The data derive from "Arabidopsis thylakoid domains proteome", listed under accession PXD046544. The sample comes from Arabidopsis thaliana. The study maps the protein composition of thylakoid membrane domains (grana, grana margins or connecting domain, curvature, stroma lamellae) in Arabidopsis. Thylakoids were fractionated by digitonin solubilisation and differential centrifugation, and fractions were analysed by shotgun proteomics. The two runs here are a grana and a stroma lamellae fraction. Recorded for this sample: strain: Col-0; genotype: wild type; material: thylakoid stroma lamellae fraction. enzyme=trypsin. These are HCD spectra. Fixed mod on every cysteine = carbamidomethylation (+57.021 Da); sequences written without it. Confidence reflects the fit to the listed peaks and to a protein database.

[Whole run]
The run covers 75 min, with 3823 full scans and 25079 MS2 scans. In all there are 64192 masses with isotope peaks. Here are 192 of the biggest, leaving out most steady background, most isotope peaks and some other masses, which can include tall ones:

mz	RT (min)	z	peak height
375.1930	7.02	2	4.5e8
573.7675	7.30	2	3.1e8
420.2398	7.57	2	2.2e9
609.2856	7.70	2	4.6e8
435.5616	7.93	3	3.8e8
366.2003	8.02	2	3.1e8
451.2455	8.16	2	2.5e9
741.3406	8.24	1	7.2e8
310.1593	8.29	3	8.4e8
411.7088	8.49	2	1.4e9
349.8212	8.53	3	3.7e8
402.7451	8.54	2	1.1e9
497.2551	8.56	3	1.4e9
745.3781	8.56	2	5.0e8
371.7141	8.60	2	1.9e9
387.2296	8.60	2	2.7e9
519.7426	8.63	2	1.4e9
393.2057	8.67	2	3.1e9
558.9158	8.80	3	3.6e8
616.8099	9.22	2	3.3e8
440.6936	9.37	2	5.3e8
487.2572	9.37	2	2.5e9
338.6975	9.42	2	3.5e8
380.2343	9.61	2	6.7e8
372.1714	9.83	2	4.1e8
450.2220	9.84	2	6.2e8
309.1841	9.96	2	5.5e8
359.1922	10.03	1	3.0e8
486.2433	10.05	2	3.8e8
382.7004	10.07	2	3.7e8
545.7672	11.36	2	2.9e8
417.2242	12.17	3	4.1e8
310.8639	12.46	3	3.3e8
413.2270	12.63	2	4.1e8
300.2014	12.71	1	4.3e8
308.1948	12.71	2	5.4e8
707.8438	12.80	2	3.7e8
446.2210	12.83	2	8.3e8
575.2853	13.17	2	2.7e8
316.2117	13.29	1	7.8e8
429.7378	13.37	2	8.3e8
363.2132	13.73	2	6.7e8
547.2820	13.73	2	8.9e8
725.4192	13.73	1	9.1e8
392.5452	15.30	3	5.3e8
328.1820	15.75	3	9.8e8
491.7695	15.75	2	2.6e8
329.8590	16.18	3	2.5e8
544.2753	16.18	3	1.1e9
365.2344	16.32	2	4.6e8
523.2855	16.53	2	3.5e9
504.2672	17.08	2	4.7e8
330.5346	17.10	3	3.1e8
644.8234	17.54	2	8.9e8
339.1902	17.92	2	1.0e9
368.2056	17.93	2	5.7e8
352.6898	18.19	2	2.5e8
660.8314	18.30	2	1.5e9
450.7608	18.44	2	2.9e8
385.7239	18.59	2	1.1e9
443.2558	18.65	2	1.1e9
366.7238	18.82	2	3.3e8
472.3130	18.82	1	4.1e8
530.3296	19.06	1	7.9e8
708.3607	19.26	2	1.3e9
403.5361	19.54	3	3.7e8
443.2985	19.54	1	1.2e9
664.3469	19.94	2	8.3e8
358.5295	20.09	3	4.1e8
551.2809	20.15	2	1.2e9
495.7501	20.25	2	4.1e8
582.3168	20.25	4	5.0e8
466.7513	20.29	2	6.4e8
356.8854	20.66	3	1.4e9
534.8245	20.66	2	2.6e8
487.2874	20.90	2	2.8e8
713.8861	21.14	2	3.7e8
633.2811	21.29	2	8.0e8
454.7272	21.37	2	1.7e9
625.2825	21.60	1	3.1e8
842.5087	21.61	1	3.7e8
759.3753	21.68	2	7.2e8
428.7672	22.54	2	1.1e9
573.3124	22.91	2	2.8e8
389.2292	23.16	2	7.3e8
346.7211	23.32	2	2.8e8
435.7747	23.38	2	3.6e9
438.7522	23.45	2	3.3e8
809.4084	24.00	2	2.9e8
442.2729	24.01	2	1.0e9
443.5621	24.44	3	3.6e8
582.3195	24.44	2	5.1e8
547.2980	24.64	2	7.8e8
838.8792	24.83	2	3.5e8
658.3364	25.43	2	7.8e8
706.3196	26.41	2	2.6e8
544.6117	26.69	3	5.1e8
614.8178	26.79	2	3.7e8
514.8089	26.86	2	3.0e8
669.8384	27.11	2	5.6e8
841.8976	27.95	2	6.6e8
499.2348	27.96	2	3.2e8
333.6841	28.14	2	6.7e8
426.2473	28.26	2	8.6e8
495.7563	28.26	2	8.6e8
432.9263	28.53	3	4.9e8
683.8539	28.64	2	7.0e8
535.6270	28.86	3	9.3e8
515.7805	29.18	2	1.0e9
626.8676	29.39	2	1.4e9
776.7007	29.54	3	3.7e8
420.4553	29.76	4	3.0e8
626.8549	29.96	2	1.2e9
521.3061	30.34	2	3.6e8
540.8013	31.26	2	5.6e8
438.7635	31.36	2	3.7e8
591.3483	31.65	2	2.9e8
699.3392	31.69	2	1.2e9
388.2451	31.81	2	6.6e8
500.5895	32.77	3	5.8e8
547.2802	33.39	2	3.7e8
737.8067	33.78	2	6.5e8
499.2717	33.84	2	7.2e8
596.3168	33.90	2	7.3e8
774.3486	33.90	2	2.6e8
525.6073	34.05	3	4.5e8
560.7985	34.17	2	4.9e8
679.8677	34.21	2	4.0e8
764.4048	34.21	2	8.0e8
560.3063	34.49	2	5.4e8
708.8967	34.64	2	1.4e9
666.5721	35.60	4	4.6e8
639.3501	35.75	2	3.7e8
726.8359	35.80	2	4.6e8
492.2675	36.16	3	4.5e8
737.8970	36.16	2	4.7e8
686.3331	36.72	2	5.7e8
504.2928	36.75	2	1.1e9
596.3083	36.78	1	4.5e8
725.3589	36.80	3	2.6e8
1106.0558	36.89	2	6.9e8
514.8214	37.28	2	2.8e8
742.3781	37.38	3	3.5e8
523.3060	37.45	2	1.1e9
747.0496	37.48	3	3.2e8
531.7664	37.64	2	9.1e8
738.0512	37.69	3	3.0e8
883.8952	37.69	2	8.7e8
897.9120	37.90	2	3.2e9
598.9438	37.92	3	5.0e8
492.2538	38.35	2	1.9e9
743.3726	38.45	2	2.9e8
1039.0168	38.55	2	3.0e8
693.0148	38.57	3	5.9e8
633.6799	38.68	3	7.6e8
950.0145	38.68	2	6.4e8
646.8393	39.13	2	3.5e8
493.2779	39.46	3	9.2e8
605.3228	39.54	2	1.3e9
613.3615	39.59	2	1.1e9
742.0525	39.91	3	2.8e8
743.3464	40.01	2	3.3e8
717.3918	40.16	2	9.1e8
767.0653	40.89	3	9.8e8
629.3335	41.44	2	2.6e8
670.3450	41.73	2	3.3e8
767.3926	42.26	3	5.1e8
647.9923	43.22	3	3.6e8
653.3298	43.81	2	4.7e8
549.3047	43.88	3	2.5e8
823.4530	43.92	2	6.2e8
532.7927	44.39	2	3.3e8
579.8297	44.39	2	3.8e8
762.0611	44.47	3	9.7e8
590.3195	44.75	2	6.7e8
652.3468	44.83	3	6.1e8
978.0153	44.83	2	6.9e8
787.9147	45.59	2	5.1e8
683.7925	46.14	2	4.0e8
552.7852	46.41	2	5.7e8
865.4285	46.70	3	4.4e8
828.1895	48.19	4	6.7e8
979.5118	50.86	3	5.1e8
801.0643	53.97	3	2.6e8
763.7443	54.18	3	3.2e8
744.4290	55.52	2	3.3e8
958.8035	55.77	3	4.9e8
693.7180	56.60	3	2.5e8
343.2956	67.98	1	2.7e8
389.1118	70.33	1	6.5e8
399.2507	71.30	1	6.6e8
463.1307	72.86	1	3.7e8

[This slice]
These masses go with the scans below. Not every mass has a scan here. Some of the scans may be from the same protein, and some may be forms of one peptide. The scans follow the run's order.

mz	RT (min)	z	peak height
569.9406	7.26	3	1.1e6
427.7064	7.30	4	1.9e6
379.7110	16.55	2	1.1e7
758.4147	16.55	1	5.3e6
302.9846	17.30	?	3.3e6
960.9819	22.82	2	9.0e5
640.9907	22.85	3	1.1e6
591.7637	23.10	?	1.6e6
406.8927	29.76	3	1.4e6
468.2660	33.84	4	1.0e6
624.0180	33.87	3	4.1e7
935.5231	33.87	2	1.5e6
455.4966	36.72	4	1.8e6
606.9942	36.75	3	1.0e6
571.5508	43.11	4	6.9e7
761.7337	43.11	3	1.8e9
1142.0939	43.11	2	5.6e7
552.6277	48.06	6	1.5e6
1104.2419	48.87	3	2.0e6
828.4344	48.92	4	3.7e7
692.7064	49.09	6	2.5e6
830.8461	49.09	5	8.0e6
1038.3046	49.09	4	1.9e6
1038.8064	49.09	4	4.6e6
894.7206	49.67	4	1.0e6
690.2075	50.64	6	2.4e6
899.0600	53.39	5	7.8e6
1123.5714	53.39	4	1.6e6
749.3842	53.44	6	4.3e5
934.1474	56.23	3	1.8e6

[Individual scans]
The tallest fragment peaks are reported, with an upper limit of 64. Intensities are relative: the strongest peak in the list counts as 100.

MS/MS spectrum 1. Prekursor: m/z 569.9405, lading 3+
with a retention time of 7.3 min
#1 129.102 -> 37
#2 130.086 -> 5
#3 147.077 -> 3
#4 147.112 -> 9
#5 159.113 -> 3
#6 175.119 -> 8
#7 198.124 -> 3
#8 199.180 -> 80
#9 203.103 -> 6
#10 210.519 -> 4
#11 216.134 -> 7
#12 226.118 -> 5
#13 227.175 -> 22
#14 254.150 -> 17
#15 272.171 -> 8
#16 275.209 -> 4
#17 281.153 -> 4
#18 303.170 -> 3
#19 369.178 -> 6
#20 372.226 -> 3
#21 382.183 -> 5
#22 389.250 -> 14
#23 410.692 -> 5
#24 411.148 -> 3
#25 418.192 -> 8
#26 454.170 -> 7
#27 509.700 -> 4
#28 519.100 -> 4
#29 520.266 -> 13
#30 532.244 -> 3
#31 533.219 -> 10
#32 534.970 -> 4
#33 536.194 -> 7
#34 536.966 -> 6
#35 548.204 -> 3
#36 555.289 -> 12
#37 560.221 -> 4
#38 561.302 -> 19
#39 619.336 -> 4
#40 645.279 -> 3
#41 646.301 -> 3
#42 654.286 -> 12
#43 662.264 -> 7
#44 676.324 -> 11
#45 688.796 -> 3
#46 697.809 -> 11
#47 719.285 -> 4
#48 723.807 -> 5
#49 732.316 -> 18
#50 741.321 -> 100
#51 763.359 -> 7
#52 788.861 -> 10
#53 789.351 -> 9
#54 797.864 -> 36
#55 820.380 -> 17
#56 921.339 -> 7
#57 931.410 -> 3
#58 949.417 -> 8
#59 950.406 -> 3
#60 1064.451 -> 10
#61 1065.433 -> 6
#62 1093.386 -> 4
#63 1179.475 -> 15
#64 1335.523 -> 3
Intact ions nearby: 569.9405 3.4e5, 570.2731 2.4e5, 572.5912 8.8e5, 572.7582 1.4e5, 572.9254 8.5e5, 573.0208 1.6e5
Putative peptide: ILSSKDDEGSDGDNKK
Confidence: 99%
Protein: hypothetical protein (AT9943_LOCUS7823, A0A7G2EE86)
Ions assigned: 741.321 y14^2; 199.180 a2; 129.102 y1-18; 797.864 y15^2; 227.175 b2; 561.302 y5; 732.316 y14-18^2; 820.380 y8; 1179.475 y11; 389.250 y3; 654.286 y12^2; 697.809 y13^2; 676.324 y6; 788.861 y15-18^2; 1064.451 y10; 147.112 y1; 789.351 y15-17^2; 949.417 y9; 418.192 internal-SSKD; 216.134 internal-SK; 763.359 y7; 130.086 y1-17; 410.692 y8^2; 382.183 y7^2; 275.209 y2; 281.153 y5^2; 645.279 y12-18^2; 532.244 y15^3; 198.124 internal-SK-18; 372.226 y3-17; 688.796 y13-18^2; 931.410 y9-18

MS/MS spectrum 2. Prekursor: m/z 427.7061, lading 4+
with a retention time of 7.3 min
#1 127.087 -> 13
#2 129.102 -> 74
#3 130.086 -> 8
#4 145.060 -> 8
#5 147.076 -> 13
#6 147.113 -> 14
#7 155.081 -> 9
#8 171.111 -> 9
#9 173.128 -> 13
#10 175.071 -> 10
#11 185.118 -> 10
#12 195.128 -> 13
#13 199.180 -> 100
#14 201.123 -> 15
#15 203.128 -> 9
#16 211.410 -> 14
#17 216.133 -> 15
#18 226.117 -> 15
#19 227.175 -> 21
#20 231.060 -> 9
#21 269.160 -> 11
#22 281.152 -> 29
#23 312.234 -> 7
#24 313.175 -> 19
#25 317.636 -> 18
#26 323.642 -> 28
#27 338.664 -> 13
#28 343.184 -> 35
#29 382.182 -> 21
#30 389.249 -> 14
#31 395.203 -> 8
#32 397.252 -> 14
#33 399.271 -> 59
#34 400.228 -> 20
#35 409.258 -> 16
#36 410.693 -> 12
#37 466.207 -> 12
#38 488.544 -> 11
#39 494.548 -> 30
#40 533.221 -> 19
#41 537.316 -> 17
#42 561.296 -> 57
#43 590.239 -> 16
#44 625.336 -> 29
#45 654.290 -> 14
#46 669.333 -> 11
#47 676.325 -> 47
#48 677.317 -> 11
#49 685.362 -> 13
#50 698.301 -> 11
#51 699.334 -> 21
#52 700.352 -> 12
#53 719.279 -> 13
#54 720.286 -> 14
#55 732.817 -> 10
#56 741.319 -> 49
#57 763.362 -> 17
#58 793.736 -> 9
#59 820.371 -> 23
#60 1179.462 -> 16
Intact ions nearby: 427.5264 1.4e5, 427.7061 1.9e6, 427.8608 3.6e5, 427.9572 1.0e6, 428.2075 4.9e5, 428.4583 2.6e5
The same neutral mass as scan 1, in a different charge state and at about the same time. The peaks in common include scan 1's y6, y7, y7^2, y8, y8^2, y11, y12^2 and y14^2.
Putative peptide: ILSSKDDEGSDGDNKK
Confidence: 99%
Protein: hypothetical protein (AT9943_LOCUS7823, A0A7G2EE86)
Ions assigned: 199.180 a2; 129.102 y1-18; 561.296 y5; 741.319 y14^2; 676.325 y6; 494.548 y14^3; 281.152 y5^2; 820.371 y8; 227.175 b2; 382.182 y7^2; 763.362 y7; 1179.462 y11; 590.239 y11^2; 201.123 internal-LS; 216.133 internal-SK; 147.113 y1; 654.290 y12^2; 389.249 y3; 147.076 internal-SS-28; 173.128 internal-LS-28; 338.664 y6^2; 195.128 y3^2; 410.693 y8^2; 466.207 y9-18^2; 175.071 internal-SS; 231.060 internal-DD; 145.060 internal-GS; 130.086 y1-17

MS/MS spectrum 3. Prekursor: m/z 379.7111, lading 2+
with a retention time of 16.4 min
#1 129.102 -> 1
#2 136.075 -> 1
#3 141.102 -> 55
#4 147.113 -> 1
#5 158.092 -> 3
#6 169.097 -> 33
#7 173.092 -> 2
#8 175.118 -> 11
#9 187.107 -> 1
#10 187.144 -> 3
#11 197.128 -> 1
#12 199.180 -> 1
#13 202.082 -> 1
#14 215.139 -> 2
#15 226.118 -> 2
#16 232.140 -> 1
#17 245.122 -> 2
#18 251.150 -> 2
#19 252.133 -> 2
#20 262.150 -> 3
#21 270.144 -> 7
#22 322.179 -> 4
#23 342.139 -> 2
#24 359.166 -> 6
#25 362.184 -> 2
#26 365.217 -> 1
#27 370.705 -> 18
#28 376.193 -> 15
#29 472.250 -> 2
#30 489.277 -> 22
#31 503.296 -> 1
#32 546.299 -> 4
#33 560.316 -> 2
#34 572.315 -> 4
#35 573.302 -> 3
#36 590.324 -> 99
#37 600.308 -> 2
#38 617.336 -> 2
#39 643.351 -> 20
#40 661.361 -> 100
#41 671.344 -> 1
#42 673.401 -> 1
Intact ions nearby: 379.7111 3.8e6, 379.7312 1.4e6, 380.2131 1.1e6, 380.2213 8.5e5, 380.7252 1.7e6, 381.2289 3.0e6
Putative peptide: PATLNSR
Confidence: 99%
Protein: Trypsin (P00761, Sus scrofa), a common contaminant
Ions assigned: 661.361 y6; 590.324 y5; 141.102 a2; 169.097 b2; 489.277 y4; 643.351 y6-18; 370.705 prec-18^2; 376.193 y3; 175.118 y1; 270.144 b3; 359.166 y3-17; 572.315 y5-18; 322.179 y6-18^2; 573.302 y5-17; 262.150 y2; 158.092 y1-17; 187.144 internal-TL-28; 252.133 b3-18; 245.122 y2-17; 173.092 internal-AT; 215.139 internal-TL; 472.250 y4-17; 197.128 internal-TL-18; 202.082 internal-NS; 365.217 b4-18

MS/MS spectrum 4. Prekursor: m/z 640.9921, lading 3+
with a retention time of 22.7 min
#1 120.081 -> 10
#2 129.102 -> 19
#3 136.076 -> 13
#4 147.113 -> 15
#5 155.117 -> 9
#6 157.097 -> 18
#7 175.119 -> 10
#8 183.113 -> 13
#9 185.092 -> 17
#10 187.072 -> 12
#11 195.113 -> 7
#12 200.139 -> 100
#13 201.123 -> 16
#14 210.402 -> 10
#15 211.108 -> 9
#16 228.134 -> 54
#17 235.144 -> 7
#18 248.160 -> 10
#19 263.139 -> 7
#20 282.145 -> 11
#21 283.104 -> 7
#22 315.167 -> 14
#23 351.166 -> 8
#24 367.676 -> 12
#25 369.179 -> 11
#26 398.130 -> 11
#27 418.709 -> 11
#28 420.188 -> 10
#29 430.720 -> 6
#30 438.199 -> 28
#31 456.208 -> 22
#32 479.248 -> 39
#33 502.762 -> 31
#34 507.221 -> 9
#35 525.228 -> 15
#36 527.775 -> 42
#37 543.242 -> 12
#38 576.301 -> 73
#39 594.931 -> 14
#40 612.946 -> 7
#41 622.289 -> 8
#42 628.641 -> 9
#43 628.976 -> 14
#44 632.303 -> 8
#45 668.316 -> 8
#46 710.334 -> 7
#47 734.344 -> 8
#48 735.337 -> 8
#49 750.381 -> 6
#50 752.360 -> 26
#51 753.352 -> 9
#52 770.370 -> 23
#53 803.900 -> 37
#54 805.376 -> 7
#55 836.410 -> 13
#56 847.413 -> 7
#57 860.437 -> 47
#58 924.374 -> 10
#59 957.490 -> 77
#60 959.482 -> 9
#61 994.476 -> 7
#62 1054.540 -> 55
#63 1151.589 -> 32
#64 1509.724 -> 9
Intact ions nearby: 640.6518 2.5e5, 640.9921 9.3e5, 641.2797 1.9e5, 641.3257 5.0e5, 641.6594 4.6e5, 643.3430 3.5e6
Putative peptide: NISPPSSSPPPPSAEEVTK
Confidence: 99%
Protein: hypothetical protein (AT9943_LOCUS7823, A0A7G2EE86)
Ions assigned: 200.139 a2; 957.490 y9; 576.301 y11^2; 1054.540 y10; 228.134 b2; 860.437 y8; 527.775 y10^2; 479.248 y9^2; 803.900 y16^2; 1151.589 y11; 752.360 b8-18; 770.370 b8; 456.208 internal-PPSSS; 129.102 y1-18; 157.097 internal-SP-28; 185.092 internal-SP; 201.123 internal-IS; 147.113 y1; 315.167 b3; 183.113 internal-IS-18; 282.145 internal-SPP; 369.179 internal-SPPS; 248.160 y2; 211.108 b2-17; 195.113 internal-PP; 847.413 y17^2; 430.720 y8^2

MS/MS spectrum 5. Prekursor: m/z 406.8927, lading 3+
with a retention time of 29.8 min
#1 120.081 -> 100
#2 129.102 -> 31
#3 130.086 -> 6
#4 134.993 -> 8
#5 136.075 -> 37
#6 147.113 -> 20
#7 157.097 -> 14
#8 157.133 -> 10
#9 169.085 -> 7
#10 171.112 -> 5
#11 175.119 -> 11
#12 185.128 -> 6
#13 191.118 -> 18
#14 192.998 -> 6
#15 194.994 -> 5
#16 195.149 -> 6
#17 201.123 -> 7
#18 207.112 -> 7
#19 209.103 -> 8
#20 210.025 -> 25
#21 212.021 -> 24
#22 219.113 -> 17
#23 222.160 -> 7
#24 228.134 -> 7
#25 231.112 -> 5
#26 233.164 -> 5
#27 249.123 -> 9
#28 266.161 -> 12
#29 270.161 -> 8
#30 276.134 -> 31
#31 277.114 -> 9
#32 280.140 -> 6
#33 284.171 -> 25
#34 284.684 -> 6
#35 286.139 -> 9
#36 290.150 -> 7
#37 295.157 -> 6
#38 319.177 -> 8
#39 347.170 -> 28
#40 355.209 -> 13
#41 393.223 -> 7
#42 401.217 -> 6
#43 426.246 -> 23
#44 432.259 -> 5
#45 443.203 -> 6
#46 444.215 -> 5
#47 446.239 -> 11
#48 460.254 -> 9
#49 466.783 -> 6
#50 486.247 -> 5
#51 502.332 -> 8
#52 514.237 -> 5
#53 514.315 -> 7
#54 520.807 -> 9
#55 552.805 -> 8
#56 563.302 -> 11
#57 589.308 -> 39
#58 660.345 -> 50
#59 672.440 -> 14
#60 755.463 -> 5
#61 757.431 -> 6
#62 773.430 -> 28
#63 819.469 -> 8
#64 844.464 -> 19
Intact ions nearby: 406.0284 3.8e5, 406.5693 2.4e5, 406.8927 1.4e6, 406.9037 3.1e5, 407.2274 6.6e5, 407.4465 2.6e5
Putative peptide: VGAFALAYAAHK
Confidence: 99%
Protein: hypothetical protein (AT9943_LOCUS7823, A0A7G2EE86)
Ions assigned: 120.081 immonium F; 660.345 y6; 589.308 y5; 136.075 immonium Y; 276.134 internal-GAF; 129.102 a2; 347.170 internal-GAFA; 773.430 y7; 284.171 y2; 426.246 y4; 147.113 y1; 844.464 y8; 191.118 internal-AF-28; 219.113 internal-AF; 157.097 b2; 355.209 y3; 266.161 y2-18; 446.239 b5; 157.133 internal-AL-28; 209.103 internal-AH; 290.150 internal-AFA; 228.134 b3; 280.140 internal-AAH; 130.086 y1-17; 185.128 internal-AL; 401.217 prec-17^3; 443.203 internal-YAAH; 295.157 y5^2
Probable second peptide in the scan: LGDIM[Oxidation]GLLNKK/3 at m/z 406.57, with 171.112 b2; 286.139 b3; 502.332 y4; 672.440 y6; 819.469 y7

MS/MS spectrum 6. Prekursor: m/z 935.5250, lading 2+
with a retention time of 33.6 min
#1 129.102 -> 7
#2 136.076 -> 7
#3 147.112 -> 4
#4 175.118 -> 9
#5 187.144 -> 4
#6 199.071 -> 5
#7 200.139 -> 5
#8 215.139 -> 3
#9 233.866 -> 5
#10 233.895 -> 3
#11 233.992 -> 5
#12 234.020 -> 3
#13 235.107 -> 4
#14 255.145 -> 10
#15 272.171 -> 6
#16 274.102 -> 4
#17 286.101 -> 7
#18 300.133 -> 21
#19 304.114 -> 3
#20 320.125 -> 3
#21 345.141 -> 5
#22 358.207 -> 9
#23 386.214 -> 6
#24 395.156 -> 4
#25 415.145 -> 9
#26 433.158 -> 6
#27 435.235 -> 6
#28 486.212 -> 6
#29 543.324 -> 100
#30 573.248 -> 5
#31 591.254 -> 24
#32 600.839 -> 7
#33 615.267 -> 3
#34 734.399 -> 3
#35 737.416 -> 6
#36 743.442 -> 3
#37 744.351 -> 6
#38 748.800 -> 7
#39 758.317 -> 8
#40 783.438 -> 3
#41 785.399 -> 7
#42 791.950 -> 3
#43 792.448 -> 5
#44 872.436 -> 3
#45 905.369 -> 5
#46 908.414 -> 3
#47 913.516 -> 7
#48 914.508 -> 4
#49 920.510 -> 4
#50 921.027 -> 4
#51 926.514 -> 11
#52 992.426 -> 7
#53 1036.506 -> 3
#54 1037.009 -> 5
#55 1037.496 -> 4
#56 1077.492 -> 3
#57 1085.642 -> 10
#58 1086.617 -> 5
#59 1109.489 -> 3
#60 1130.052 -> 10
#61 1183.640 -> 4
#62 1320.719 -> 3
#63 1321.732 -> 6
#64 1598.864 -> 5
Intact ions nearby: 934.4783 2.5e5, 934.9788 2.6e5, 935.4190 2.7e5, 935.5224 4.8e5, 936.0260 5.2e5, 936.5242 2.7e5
Putative peptide: LSSPATLN[Deamidated]SRVATVSLPR
Confidence: 85%
Protein: Trypsin (P00761, Sus scrofa), a common contaminant
Ions assigned: 543.324 y10^2; 926.514 prec-18^2; 1085.642 y10; 255.145 y2-17; 175.118 y1; 785.399 b8; 600.839 y11^2; 272.171 y2; 1598.864 b16; 792.448 y15^2 isotope; 1183.640 y11-17; 791.950 y15^2; 783.438 y15-17^2; 743.442 y7; 734.399 b15-18^2; 872.436 b9

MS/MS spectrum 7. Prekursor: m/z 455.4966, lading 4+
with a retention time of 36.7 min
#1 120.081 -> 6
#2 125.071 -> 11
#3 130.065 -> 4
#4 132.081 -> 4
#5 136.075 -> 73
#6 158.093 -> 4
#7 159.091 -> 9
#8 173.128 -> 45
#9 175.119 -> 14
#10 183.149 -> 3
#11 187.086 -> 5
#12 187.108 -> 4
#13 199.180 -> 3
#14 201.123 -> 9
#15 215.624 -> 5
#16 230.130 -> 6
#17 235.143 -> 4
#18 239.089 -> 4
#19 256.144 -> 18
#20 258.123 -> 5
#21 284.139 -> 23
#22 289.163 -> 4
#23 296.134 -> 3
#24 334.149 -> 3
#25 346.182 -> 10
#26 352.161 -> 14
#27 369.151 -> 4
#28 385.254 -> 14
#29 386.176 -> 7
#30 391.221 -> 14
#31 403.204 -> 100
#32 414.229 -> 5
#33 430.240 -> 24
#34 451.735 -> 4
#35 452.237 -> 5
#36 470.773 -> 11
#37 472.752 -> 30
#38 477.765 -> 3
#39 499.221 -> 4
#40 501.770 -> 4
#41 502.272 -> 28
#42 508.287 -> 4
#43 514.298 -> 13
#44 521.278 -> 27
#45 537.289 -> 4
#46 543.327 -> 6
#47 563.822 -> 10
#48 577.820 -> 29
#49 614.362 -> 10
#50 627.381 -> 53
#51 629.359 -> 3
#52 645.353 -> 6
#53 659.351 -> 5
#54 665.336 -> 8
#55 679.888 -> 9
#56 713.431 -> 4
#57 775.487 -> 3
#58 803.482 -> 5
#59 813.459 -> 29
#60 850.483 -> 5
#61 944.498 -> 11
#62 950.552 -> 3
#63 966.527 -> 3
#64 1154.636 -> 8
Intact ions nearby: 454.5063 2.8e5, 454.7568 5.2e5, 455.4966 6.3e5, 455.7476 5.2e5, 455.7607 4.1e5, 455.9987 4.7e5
Putative peptide: DIYFLKYPIYVGGNR picked at isotope +1
Confidence: 90%
Protein: a variant or close relative of Cytochrome f (petA, P56771)
Ions assigned: 403.204 y4; 136.075 immonium Y; 502.272 y5; 175.119 y1; 346.182 y3; 201.123 a2; 665.336 y6; 386.176 y4-17; 120.081 immonium F; 158.093 y1-17; 289.163 y2

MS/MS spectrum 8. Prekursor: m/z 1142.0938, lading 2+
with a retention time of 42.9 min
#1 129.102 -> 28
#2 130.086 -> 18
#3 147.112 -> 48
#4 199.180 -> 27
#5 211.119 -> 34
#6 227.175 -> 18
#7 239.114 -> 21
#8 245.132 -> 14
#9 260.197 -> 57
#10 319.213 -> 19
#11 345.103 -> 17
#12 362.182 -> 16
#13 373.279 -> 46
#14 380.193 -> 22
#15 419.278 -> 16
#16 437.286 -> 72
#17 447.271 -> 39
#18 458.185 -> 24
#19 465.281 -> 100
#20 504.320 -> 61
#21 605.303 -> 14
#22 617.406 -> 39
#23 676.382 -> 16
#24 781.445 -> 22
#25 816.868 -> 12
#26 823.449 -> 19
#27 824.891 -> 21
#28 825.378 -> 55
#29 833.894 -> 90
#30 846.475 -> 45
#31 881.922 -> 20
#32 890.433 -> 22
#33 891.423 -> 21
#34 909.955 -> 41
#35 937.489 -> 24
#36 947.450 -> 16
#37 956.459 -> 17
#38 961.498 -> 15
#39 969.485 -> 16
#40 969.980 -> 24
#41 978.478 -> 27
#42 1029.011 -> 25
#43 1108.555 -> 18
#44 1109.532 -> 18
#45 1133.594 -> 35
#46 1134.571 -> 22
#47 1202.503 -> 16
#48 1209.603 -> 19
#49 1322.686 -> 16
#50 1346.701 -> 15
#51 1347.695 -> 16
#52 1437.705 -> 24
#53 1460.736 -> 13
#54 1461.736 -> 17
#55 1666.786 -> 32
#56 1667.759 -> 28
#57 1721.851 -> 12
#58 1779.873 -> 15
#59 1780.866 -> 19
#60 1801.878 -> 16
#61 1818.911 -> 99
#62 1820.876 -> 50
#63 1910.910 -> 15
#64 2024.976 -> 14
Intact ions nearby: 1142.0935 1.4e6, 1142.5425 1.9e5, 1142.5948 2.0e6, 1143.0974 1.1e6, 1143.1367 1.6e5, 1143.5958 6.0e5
Putative peptide: IITHPNFNGNTLDNDIMLIK
Confidence: 99%
Protein: Trypsin (P00761, Sus scrofa), a common contaminant
Ions assigned: 465.281 b4; 1818.911 y16; 833.894 b15^2; 437.286 a4; 504.320 y4; 260.197 y2; 825.378 b15-17^2; 147.112 y1; 373.279 y3; 846.475 y7; 909.955 y16^2; 617.406 y5; 447.271 b4-18; 1133.594 prec-17^2; 211.119 internal-TH-28; 1666.786 b15; 129.102 y1-18; 199.180 a2; 978.478 y17^2; 1029.011 y18^2; 458.185 internal-LDND; 969.980 y17-17^2; 1437.705 b13; 937.489 b8; 890.433 b16^2; 824.891 b15-18^2; 239.114 internal-TH; 881.922 b16-17^2; 823.449 b7; 1209.603 b11; 1780.866 b16 isotope; 1108.555 b10; 227.175 b2; 130.086 y1-17; 345.103 internal-DND; 1461.736 y13 isotope; 947.450 b17-17^2; 1801.878 y16-17; 676.382 b6; 969.485 y17-18^2; 1322.686 b12; 1347.695 y12 isotope; 1346.701 y12; 1910.910 b17; 1779.873 b16; 961.498 y8; 605.303 b11^2; 245.132 internal-IM; 1460.736 y13; 1721.851 y15

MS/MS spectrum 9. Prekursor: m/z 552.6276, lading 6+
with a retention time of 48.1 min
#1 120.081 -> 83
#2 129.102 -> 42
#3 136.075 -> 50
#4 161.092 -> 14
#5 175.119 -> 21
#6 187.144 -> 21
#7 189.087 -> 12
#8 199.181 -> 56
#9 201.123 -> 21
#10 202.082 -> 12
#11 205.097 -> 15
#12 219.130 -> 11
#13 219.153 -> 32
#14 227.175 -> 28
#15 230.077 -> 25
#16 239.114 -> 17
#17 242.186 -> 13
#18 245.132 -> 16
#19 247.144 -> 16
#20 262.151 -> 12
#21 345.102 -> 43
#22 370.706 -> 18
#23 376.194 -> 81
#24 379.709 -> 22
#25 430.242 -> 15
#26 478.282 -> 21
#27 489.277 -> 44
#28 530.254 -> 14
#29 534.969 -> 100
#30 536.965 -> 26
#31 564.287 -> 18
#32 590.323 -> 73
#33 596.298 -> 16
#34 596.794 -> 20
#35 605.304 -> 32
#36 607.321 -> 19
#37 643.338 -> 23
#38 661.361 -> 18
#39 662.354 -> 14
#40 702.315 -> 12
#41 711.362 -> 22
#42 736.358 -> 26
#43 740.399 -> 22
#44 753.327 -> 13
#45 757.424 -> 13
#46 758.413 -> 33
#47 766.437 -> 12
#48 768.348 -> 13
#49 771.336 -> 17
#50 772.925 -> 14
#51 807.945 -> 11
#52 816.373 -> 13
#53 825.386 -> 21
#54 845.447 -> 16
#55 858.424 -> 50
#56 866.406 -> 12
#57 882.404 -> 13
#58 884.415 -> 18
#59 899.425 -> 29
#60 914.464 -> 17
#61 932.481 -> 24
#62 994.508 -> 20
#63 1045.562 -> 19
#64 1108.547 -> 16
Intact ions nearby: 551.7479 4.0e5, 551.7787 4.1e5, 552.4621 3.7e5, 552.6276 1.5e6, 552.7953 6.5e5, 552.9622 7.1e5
Putative peptide: IITHPNFNGNTLDNDIMLIKLSSPATLNSR picked at isotope +1
Confidence: 90%
Protein: Trypsin (P00761, Sus scrofa), a common contaminant
Ions assigned: 120.081 immonium F; 376.194 y3; 590.323 y5; 199.181 a2; 489.277 y4; 345.102 internal-DND; 758.413 y7; 605.304 b11^2; 227.175 b2; 230.077 internal-DN; 932.481 y9; 379.709 y7^2; 740.399 y7-18; 175.119 y1; 201.123 internal-LS; 825.386 b15-17^2; 596.794 b11-17^2; 994.508 b9; 1045.562 y10; 661.361 y6; 370.706 y7-18^2; 914.464 y9-18; 239.114 internal-TH; 1108.547 b10; 596.298 b11-18^2; 245.132 internal-IM; 845.447 y8; 757.424 y14-17^2; 242.186 internal-IK; 262.151 y2; 202.082 internal-NS

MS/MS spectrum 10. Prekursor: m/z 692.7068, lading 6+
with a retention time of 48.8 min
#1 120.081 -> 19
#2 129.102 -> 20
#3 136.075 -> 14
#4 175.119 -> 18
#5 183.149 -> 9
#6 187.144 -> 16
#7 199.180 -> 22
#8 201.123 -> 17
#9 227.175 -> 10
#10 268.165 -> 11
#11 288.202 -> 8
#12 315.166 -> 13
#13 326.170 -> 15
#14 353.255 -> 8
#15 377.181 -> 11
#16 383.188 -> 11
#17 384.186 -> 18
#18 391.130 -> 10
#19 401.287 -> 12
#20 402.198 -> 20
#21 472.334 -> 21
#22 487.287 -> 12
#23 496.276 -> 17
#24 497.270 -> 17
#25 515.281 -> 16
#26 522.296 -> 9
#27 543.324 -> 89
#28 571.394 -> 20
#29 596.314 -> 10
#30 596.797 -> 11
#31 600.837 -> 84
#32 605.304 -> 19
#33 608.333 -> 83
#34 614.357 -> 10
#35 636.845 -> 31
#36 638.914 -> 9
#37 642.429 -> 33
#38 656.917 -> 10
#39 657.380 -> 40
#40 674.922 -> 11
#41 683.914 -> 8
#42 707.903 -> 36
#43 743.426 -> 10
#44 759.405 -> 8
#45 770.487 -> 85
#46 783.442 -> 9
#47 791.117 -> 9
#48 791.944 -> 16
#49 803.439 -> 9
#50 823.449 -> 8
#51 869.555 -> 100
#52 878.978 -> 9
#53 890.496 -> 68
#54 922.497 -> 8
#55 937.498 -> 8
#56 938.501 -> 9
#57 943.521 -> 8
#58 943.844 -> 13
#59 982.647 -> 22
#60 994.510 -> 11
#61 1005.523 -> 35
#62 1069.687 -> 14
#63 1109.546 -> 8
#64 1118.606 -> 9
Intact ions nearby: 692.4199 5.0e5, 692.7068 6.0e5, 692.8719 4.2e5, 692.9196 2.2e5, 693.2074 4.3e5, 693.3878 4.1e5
Putative peptide: IITHPNFNGNTLDNDIM[Oxidation]LIKLSSPATLN[Deamidated]SRVATVSLPR picked at isotope +1
Confidence: 60%
Protein: Trypsin (P00761, Sus scrofa), a common contaminant, if the peptide is right
Ions assigned: 543.324 y10^2; 600.837 y11^2; 657.380 y12^2; 707.903 y13^2; 199.180 a2; 120.081 immonium F; 605.304 b11^2; 175.119 y1; 791.944 y15^2; 994.510 b9; 596.797 b11-17^2; 743.426 y14^2; 227.175 b2; 878.978 y17^2; 791.117 y22^3; 938.501 b8 isotope; 783.442 y15-17^2; 823.449 b7; 937.498 b8

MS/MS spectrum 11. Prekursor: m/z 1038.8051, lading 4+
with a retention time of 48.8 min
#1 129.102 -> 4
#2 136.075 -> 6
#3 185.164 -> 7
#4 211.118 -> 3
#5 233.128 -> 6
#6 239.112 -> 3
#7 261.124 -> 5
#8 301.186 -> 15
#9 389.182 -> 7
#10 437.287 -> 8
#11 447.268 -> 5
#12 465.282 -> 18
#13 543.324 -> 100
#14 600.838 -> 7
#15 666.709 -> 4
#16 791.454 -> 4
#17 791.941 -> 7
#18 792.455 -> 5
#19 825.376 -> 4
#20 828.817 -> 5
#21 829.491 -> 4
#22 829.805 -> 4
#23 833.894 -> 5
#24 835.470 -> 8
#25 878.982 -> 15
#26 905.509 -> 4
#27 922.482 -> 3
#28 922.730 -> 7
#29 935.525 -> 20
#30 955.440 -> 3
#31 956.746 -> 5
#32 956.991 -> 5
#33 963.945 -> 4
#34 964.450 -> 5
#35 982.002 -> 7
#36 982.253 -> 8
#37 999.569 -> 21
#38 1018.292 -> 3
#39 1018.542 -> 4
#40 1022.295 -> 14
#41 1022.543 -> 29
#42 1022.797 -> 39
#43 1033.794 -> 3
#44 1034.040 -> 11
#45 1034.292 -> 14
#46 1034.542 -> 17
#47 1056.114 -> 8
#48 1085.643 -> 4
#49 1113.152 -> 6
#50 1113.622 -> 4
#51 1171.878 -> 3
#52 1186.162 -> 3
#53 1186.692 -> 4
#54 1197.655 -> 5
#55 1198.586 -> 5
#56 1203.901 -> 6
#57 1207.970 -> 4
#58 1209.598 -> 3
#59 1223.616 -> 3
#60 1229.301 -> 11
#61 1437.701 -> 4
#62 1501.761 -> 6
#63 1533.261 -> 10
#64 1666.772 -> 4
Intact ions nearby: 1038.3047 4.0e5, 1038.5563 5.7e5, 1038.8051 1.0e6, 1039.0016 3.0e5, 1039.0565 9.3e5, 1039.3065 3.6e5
Putative peptide: IITHPNFNGNTLDNDIM[Oxidation]LIKLSSPATLN[Deamidated]SRVATVSLPR picked at isotope +2
Confidence: 80%
Protein: Trypsin (P00761, Sus scrofa), a common contaminant, if the peptide is right
Ions assigned: 543.324 y10^2; 1022.543 b28^3; 999.569 y19^2; 935.525 y18^2; 465.282 b4; 1034.542 prec-17^4 2nd isotope; 878.982 y17^2; 1034.292 prec-17^4 isotope; 1034.040 prec-17^4; 1229.301 y34^3; 1533.261 b28^2; 835.470 y16^2; 1056.114 y20^2; 437.287 a4; 791.941 y15^2; 600.838 y11^2; 964.450 b17^2 isotope; 833.894 b15^2; 828.817 y23^3; 447.268 b4-18; 1085.643 y10; 666.709 y19^3; 1437.701 b13; 1666.772 b15; 825.376 b15-17^2; 963.945 b17^2; 1186.162 y22^2; 239.112 internal-TH; 955.440 b17-17^2; 1033.794 prec-18^4; 1209.598 b11; 211.118 internal-TH-28

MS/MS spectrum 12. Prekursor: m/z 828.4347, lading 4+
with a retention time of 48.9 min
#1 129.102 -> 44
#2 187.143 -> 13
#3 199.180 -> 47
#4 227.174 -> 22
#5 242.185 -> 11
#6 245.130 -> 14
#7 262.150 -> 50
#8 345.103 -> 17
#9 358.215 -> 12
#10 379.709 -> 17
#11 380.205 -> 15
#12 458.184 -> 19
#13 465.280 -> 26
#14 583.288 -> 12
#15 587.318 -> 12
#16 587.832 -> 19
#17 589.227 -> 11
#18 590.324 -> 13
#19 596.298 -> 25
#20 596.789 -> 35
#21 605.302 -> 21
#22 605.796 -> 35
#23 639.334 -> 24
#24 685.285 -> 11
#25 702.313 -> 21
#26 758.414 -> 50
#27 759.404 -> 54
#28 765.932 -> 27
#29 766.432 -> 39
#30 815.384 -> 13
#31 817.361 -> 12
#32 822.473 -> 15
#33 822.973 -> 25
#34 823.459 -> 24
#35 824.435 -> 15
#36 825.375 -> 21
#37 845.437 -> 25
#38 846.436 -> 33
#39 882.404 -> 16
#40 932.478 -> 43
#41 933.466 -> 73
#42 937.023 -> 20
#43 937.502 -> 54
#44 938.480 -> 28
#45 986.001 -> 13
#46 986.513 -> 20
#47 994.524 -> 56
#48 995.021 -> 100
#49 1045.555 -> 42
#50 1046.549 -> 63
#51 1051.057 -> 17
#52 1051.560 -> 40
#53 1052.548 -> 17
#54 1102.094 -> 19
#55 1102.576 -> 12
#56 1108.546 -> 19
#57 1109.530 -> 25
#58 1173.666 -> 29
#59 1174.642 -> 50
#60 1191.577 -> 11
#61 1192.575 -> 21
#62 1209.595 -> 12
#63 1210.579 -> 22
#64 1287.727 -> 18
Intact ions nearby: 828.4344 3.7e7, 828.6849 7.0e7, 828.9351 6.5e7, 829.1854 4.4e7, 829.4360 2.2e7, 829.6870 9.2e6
Against scan 8, the neutral mass is about 1027.54 Da heavier. Recurring here: that scan's b2, b4, b7, b8, b10, b11 and b11^2. Moved by the same mass: scan 8's y1 to 1174.642 (y11 here), y2 to 1287.727 (y12 here).
Putative peptide: IITHPNFNGNTLDNDIMLIKLSSPATLN[Deamidated]SR
Confidence: 90%
Protein: Trypsin (P00761, Sus scrofa), a common contaminant
Ions assigned: 995.021 y18^2; 933.466 y9; 1046.549 y10; 994.524 b9; 937.502 b8; 759.404 y7; 1174.642 y11; 262.150 y2; 199.180 a2; 1051.560 y19^2; 766.432 y14^2; 596.789 b11-17^2; 846.436 y8; 465.280 b4; 822.973 y15^2; 596.298 b11-18^2; 823.459 b7; 227.174 b2; 1192.575 b11-17; 605.302 b11^2; 825.375 b15-17^2; 986.513 y18-17^2; 587.832 y11^2; 1108.546 b10; 1102.094 y20^2; 1287.727 y12; 345.103 internal-DND; 380.205 y7^2; 245.130 internal-IM; 986.001 y18-18^2; 587.318 y16^3; 358.215 internal-IML; 1209.595 b11; 1191.577 b11-18; 242.185 internal-IK

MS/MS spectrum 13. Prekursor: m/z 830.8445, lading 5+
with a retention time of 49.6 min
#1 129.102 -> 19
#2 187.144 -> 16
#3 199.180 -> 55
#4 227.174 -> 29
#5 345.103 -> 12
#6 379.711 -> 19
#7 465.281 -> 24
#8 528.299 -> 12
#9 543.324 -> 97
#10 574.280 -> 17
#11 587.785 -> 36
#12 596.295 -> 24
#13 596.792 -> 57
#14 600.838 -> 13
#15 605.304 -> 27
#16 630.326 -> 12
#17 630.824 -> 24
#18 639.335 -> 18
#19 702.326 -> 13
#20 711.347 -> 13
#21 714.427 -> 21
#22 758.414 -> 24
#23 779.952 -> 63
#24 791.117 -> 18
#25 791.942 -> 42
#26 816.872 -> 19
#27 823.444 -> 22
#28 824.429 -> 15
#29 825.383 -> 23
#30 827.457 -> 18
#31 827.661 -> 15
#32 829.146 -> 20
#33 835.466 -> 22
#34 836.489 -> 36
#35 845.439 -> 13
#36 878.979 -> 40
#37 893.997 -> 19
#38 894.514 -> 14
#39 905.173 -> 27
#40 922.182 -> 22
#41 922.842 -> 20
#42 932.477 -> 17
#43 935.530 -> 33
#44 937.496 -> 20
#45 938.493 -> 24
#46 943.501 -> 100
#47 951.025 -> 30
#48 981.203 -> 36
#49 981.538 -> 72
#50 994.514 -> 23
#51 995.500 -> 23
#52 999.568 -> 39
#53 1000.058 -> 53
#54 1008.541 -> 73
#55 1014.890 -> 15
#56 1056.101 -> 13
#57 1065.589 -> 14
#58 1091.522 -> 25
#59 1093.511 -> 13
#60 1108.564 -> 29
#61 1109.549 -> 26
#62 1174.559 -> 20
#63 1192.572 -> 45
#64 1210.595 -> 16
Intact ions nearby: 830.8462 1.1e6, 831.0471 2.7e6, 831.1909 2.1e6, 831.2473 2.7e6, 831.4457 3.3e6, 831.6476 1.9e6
Compared with scan 12, the neutral mass is about 839.48 Da heavier. Recurring here: that scan's b2, b4, b7, b8, b9, b10 and b11^2.
Putative peptide: IITHPNFNGNTLDNDIM[Oxidation]LIKLSSPATLN[Deamidated]SRVATVSLPR
Confidence: 90%
Protein: Trypsin (P00761, Sus scrofa), a common contaminant
Ions assigned: 943.501 y26^3; 543.324 y10^2; 981.538 y27^3 isotope; 596.792 b11-17^2; 199.180 a2; 1192.572 b11-17; 791.942 y15^2; 878.979 y17^2; 999.568 y19^2; 981.203 y27^3; 935.530 y18^2; 227.174 b2; 1108.564 b10; 905.173 y25^3; 605.304 b11^2; 1091.522 b10-17; 596.295 b11-18^2; 465.281 b4; 825.383 b15-17^2; 994.514 b9; 835.466 y16^2; 823.444 b7; 937.496 b8; 791.117 y22^3; 1014.890 y28^3; 1056.101 y20^2; 600.838 y11^2; 345.103 internal-DND; 528.299 y15^3

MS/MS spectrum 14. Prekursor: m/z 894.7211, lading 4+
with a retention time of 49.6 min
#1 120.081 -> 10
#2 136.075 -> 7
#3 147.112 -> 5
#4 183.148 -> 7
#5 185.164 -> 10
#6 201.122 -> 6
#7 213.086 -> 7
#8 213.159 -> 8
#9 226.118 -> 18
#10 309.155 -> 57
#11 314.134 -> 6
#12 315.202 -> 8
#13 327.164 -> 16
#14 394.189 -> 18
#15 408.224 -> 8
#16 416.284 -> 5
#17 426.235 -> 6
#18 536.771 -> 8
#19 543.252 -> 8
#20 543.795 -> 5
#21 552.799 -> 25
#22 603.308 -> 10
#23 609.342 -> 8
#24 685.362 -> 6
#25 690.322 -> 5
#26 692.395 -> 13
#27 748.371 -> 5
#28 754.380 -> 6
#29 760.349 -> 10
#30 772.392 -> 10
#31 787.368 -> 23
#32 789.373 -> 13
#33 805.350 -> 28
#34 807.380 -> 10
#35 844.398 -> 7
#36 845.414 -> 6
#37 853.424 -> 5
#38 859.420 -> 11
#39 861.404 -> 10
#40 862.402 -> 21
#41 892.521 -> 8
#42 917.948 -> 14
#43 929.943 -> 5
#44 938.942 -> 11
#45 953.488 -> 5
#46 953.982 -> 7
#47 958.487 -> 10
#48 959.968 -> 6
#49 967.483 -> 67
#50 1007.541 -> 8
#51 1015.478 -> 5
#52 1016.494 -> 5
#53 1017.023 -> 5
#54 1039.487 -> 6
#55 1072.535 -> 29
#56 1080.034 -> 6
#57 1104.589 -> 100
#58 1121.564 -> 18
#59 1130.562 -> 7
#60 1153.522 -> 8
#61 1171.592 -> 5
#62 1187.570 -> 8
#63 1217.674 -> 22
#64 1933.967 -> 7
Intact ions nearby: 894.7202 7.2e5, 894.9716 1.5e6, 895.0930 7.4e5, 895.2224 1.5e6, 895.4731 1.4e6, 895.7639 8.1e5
Putative peptide: IVCANCHLANKPVDIEVPQTVLPDTVFEAVVK
Confidence: 90%
Protein: Cytochrome f (petA, P56771)
Ions assigned: 1104.589 y10; 967.483 b17^2; 309.155 internal-PQT-18; 552.799 y10^2; 1217.674 y11; 226.118 internal-PQ; 1121.564 b20-18^2; 327.164 internal-PQT; 917.948 b16^2; 692.395 y6; 185.164 a2; 120.081 immonium F; 958.487 b17-18^2; 213.159 b2; 609.342 y11^2; 1007.541 y9; 892.521 y8; 1153.522 b10; 1130.562 b20^2; 213.086 internal-PD; 1933.967 b17; 1080.034 b19^2; 426.235 internal-VPQT; 1039.487 b9; 201.122 internal-TV; 314.134 internal-PDT; 1171.592 b21-17^2; 416.284 y4; 147.112 y1; 543.795 y10-18^2; 853.424 b15^2

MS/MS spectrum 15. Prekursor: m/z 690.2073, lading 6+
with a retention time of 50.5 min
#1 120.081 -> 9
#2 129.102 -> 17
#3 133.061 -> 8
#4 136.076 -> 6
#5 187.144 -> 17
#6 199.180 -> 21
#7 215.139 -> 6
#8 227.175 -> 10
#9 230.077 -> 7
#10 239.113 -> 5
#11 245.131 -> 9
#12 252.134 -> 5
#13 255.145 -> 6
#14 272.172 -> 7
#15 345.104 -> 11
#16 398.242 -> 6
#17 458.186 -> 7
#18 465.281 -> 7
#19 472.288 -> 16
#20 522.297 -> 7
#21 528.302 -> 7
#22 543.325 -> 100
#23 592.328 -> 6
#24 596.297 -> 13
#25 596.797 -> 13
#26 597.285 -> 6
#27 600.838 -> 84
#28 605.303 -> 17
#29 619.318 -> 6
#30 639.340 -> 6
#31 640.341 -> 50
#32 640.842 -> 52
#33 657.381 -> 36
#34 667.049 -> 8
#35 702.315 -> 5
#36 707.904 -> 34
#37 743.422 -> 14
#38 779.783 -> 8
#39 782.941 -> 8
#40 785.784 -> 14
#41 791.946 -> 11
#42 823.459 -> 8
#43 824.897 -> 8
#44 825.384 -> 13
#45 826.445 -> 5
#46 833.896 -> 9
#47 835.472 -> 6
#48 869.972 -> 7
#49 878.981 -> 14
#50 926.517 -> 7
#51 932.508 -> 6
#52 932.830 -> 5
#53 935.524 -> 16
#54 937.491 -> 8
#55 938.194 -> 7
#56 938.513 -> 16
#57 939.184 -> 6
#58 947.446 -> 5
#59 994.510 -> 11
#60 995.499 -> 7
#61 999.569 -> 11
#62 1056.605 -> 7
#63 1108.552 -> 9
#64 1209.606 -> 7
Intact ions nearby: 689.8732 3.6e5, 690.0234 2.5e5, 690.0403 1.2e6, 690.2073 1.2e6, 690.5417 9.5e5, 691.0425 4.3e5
Putative peptide: IITHPNFNGNTLDNDIMLIKLSSPATLN[Deamidated]SRVATVSLPR picked at isotope +2
Confidence: 90%
Protein: Trypsin (P00761, Sus scrofa), a common contaminant
Ions assigned: 543.325 y10^2; 600.838 y11^2; 657.381 y12^2; 707.904 y13^2; 199.180 a2; 187.144 internal-IT-28; 605.303 b11^2; 935.524 y18^2; 472.288 y4; 785.784 y22^3; 743.422 y14^2; 878.981 y17^2; 596.797 b11-17^2; 596.297 b11-18^2; 825.384 b15-17^2; 791.946 y15^2; 345.104 internal-DND; 994.510 b9; 999.569 y19^2; 227.175 b2; 1108.552 b10; 120.081 immonium F; 245.131 internal-IM; 833.896 b15^2; 782.941 y15-18^2; 824.897 b15-18^2; 937.491 b8; 465.281 b4; 272.172 y2; 230.077 internal-DN; 926.517 y18-18^2; 528.302 y15^3; 458.186 internal-LDND; 1209.606 b11; 869.972 y17-18^2; 835.472 y16^2; 255.145 y2-17; 592.328 y11-17^2; 215.139 internal-IT; 947.446 b17-17^2; 239.113 internal-TH

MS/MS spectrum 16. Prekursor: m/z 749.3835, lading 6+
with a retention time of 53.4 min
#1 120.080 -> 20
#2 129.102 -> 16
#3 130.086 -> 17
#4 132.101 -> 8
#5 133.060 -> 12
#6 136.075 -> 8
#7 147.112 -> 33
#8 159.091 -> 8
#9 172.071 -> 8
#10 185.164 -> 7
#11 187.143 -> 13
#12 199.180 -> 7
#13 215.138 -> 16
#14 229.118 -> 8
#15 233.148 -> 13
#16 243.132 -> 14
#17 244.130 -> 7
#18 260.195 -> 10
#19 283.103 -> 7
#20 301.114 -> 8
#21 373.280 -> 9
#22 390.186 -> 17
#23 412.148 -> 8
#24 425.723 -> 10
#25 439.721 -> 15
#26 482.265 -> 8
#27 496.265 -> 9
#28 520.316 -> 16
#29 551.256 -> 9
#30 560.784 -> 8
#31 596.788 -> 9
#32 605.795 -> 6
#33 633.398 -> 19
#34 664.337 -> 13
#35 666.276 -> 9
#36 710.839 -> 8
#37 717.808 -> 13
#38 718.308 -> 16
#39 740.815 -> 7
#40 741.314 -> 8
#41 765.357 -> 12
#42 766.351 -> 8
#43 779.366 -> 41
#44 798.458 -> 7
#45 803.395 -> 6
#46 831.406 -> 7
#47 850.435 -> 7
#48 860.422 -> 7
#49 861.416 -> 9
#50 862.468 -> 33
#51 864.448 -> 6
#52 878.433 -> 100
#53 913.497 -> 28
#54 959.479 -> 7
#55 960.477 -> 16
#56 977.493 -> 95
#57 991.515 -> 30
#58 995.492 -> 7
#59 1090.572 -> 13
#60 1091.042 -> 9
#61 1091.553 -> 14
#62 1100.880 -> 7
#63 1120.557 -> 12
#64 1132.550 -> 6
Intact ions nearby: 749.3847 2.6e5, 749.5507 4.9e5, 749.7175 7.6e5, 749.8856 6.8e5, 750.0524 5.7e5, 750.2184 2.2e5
Against scan 8, the neutral mass is about 2208.08 Da heavier. Recurring here: scan 8's y1, y2 and y3.
Putative peptide: LGEHNIDVLEGNEQFINAAKIITHPNFNGNTLDNDIM[Oxidation]LIK
Confidence: 90%
Protein: Trypsin (P00761, Sus scrofa), a common contaminant
Ions assigned: 878.433 b8; 977.493 y8; 779.366 b7; 862.468 y7; 147.112 y1; 991.515 b9; 913.497 y8-64; 120.080 immonium F; 633.398 y5; 130.086 y1-17; 390.186 b7^2; 215.138 internal-IT; 960.477 y8-17; 129.102 y1-18; 520.316 y4; 439.721 b8^2; 243.132 internal-LE; 664.337 b6; 1090.572 y9; 187.143 y3^2; 1120.557 b10; 260.195 y2; 551.256 b5; 496.265 b9^2; 861.416 b8-17; 373.280 y3; 766.351 b14-17^2; 172.071 internal-GN; 301.114 internal-EGN; 560.784 b10^2; 710.839 b13^2; 229.118 internal-ID; 1100.880 b30^3; 283.103 internal-EGN-18; 860.422 b8-18; 850.435 a8; 959.479 y8-18; 803.395 y14-18^2

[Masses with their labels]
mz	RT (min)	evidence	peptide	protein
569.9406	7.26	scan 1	ILSSKDDEGSDGDNKK	hypothetical protein (A0A7G2EE86)
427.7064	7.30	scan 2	ILSSKDDEGSDGDNKK	hypothetical protein (A0A7G2EE86)
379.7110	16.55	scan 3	PATLNSR	Trypsin (P00761) of Sus scrofa, a contaminant
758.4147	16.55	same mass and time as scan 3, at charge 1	PATLNSR	Trypsin (P00761) of Sus scrofa, a contaminant
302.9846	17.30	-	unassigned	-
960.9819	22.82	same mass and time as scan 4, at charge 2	NISPPSSSPPPPSAEEVTK	hypothetical protein (A0A7G2EE86)
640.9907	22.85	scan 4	NISPPSSSPPPPSAEEVTK	hypothetical protein (A0A7G2EE86)
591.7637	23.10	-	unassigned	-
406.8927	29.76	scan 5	VGAFALAYAAHK	hypothetical protein (A0A7G2EE86)
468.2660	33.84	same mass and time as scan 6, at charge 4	LSSPATLN[Deamidated]SRVATVSLPR	Trypsin (P00761) of Sus scrofa, a contaminant
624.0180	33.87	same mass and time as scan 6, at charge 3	LSSPATLN[Deamidated]SRVATVSLPR	Trypsin (P00761) of Sus scrofa, a contaminant
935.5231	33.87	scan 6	LSSPATLN[Deamidated]SRVATVSLPR	Trypsin (P00761) of Sus scrofa, a contaminant
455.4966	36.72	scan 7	DIYFLKYPIYVGGNR picked at isotope +1	a variant or close relative of petA
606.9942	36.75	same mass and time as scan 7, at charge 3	DIYFLKYPIYVGGNR picked at isotope +1	a variant or close relative of petA
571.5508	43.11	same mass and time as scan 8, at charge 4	IITHPNFNGNTLDNDIMLIK	Trypsin (P00761) of Sus scrofa, a contaminant
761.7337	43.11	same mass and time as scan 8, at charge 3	IITHPNFNGNTLDNDIMLIK	Trypsin (P00761) of Sus scrofa, a contaminant
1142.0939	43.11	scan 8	IITHPNFNGNTLDNDIMLIK	Trypsin (P00761) of Sus scrofa, a contaminant
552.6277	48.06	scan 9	IITHPNFNGNTLDNDIMLIKLSSPATLNSR picked at isotope +1	Trypsin (P00761) of Sus scrofa, a contaminant
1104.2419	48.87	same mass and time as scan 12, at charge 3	IITHPNFNGNTLDNDIMLIKLSSPATLN[Deamidated]SR	Trypsin (P00761) of Sus scrofa, a contaminant
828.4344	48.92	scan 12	IITHPNFNGNTLDNDIMLIKLSSPATLN[Deamidated]SR	Trypsin (P00761) of Sus scrofa, a contaminant
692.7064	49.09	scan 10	IITHPNFNGNTLDNDIM[Oxidation]LIKLSSPATLN[Deamidated]SRVATVSLPR picked at isotope +1 (uncertain)	Trypsin (P00761) of Sus scrofa, a contaminant, if the peptide is right
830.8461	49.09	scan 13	IITHPNFNGNTLDNDIM[Oxidation]LIKLSSPATLN[Deamidated]SRVATVSLPR	Trypsin (P00761) of Sus scrofa, a contaminant
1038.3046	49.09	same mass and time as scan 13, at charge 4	IITHPNFNGNTLDNDIM[Oxidation]LIKLSSPATLN[Deamidated]SRVATVSLPR	Trypsin (P00761) of Sus scrofa, a contaminant
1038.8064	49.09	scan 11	IITHPNFNGNTLDNDIM[Oxidation]LIKLSSPATLN[Deamidated]SRVATVSLPR picked at isotope +2 (uncertain)	Trypsin (P00761) of Sus scrofa, a contaminant, if the peptide is right
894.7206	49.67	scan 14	IVCANCHLANKPVDIEVPQTVLPDTVFEAVVK	petA
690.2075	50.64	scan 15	IITHPNFNGNTLDNDIMLIKLSSPATLN[Deamidated]SRVATVSLPR picked at isotope +2	Trypsin (P00761) of Sus scrofa, a contaminant
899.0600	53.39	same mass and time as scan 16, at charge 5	LGEHNIDVLEGNEQFINAAKIITHPNFNGNTLDNDIM[Oxidation]LIK	Trypsin (P00761) of Sus scrofa, a contaminant
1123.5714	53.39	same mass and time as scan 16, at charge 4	LGEHNIDVLEGNEQFINAAKIITHPNFNGNTLDNDIM[Oxidation]LIK	Trypsin (P00761) of Sus scrofa, a contaminant
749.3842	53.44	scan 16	LGEHNIDVLEGNEQFINAAKIITHPNFNGNTLDNDIM[Oxidation]LIK	Trypsin (P00761) of Sus scrofa, a contaminant
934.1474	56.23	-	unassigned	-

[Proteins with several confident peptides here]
- Scans 1, 2, 4 and 5: 3 peptides of hypothetical protein (AT9943_LOCUS7823, A0A7G2EE86). These scans cover residues 51-69, 80-95 and 157-168 of its 891 residues.
- Scans 3, 6, 8, 9, 12, 13, 15 and 16: 6 peptides of Trypsin (P00761, Sus scrofa), a common contaminant. These scans cover residues 58-115 of its 231 residues. Scans 10 and 11 may belong here too.
- Scans 7 and 14: 2 peptides of Cytochrome f (petA, P56771) or of its close relatives.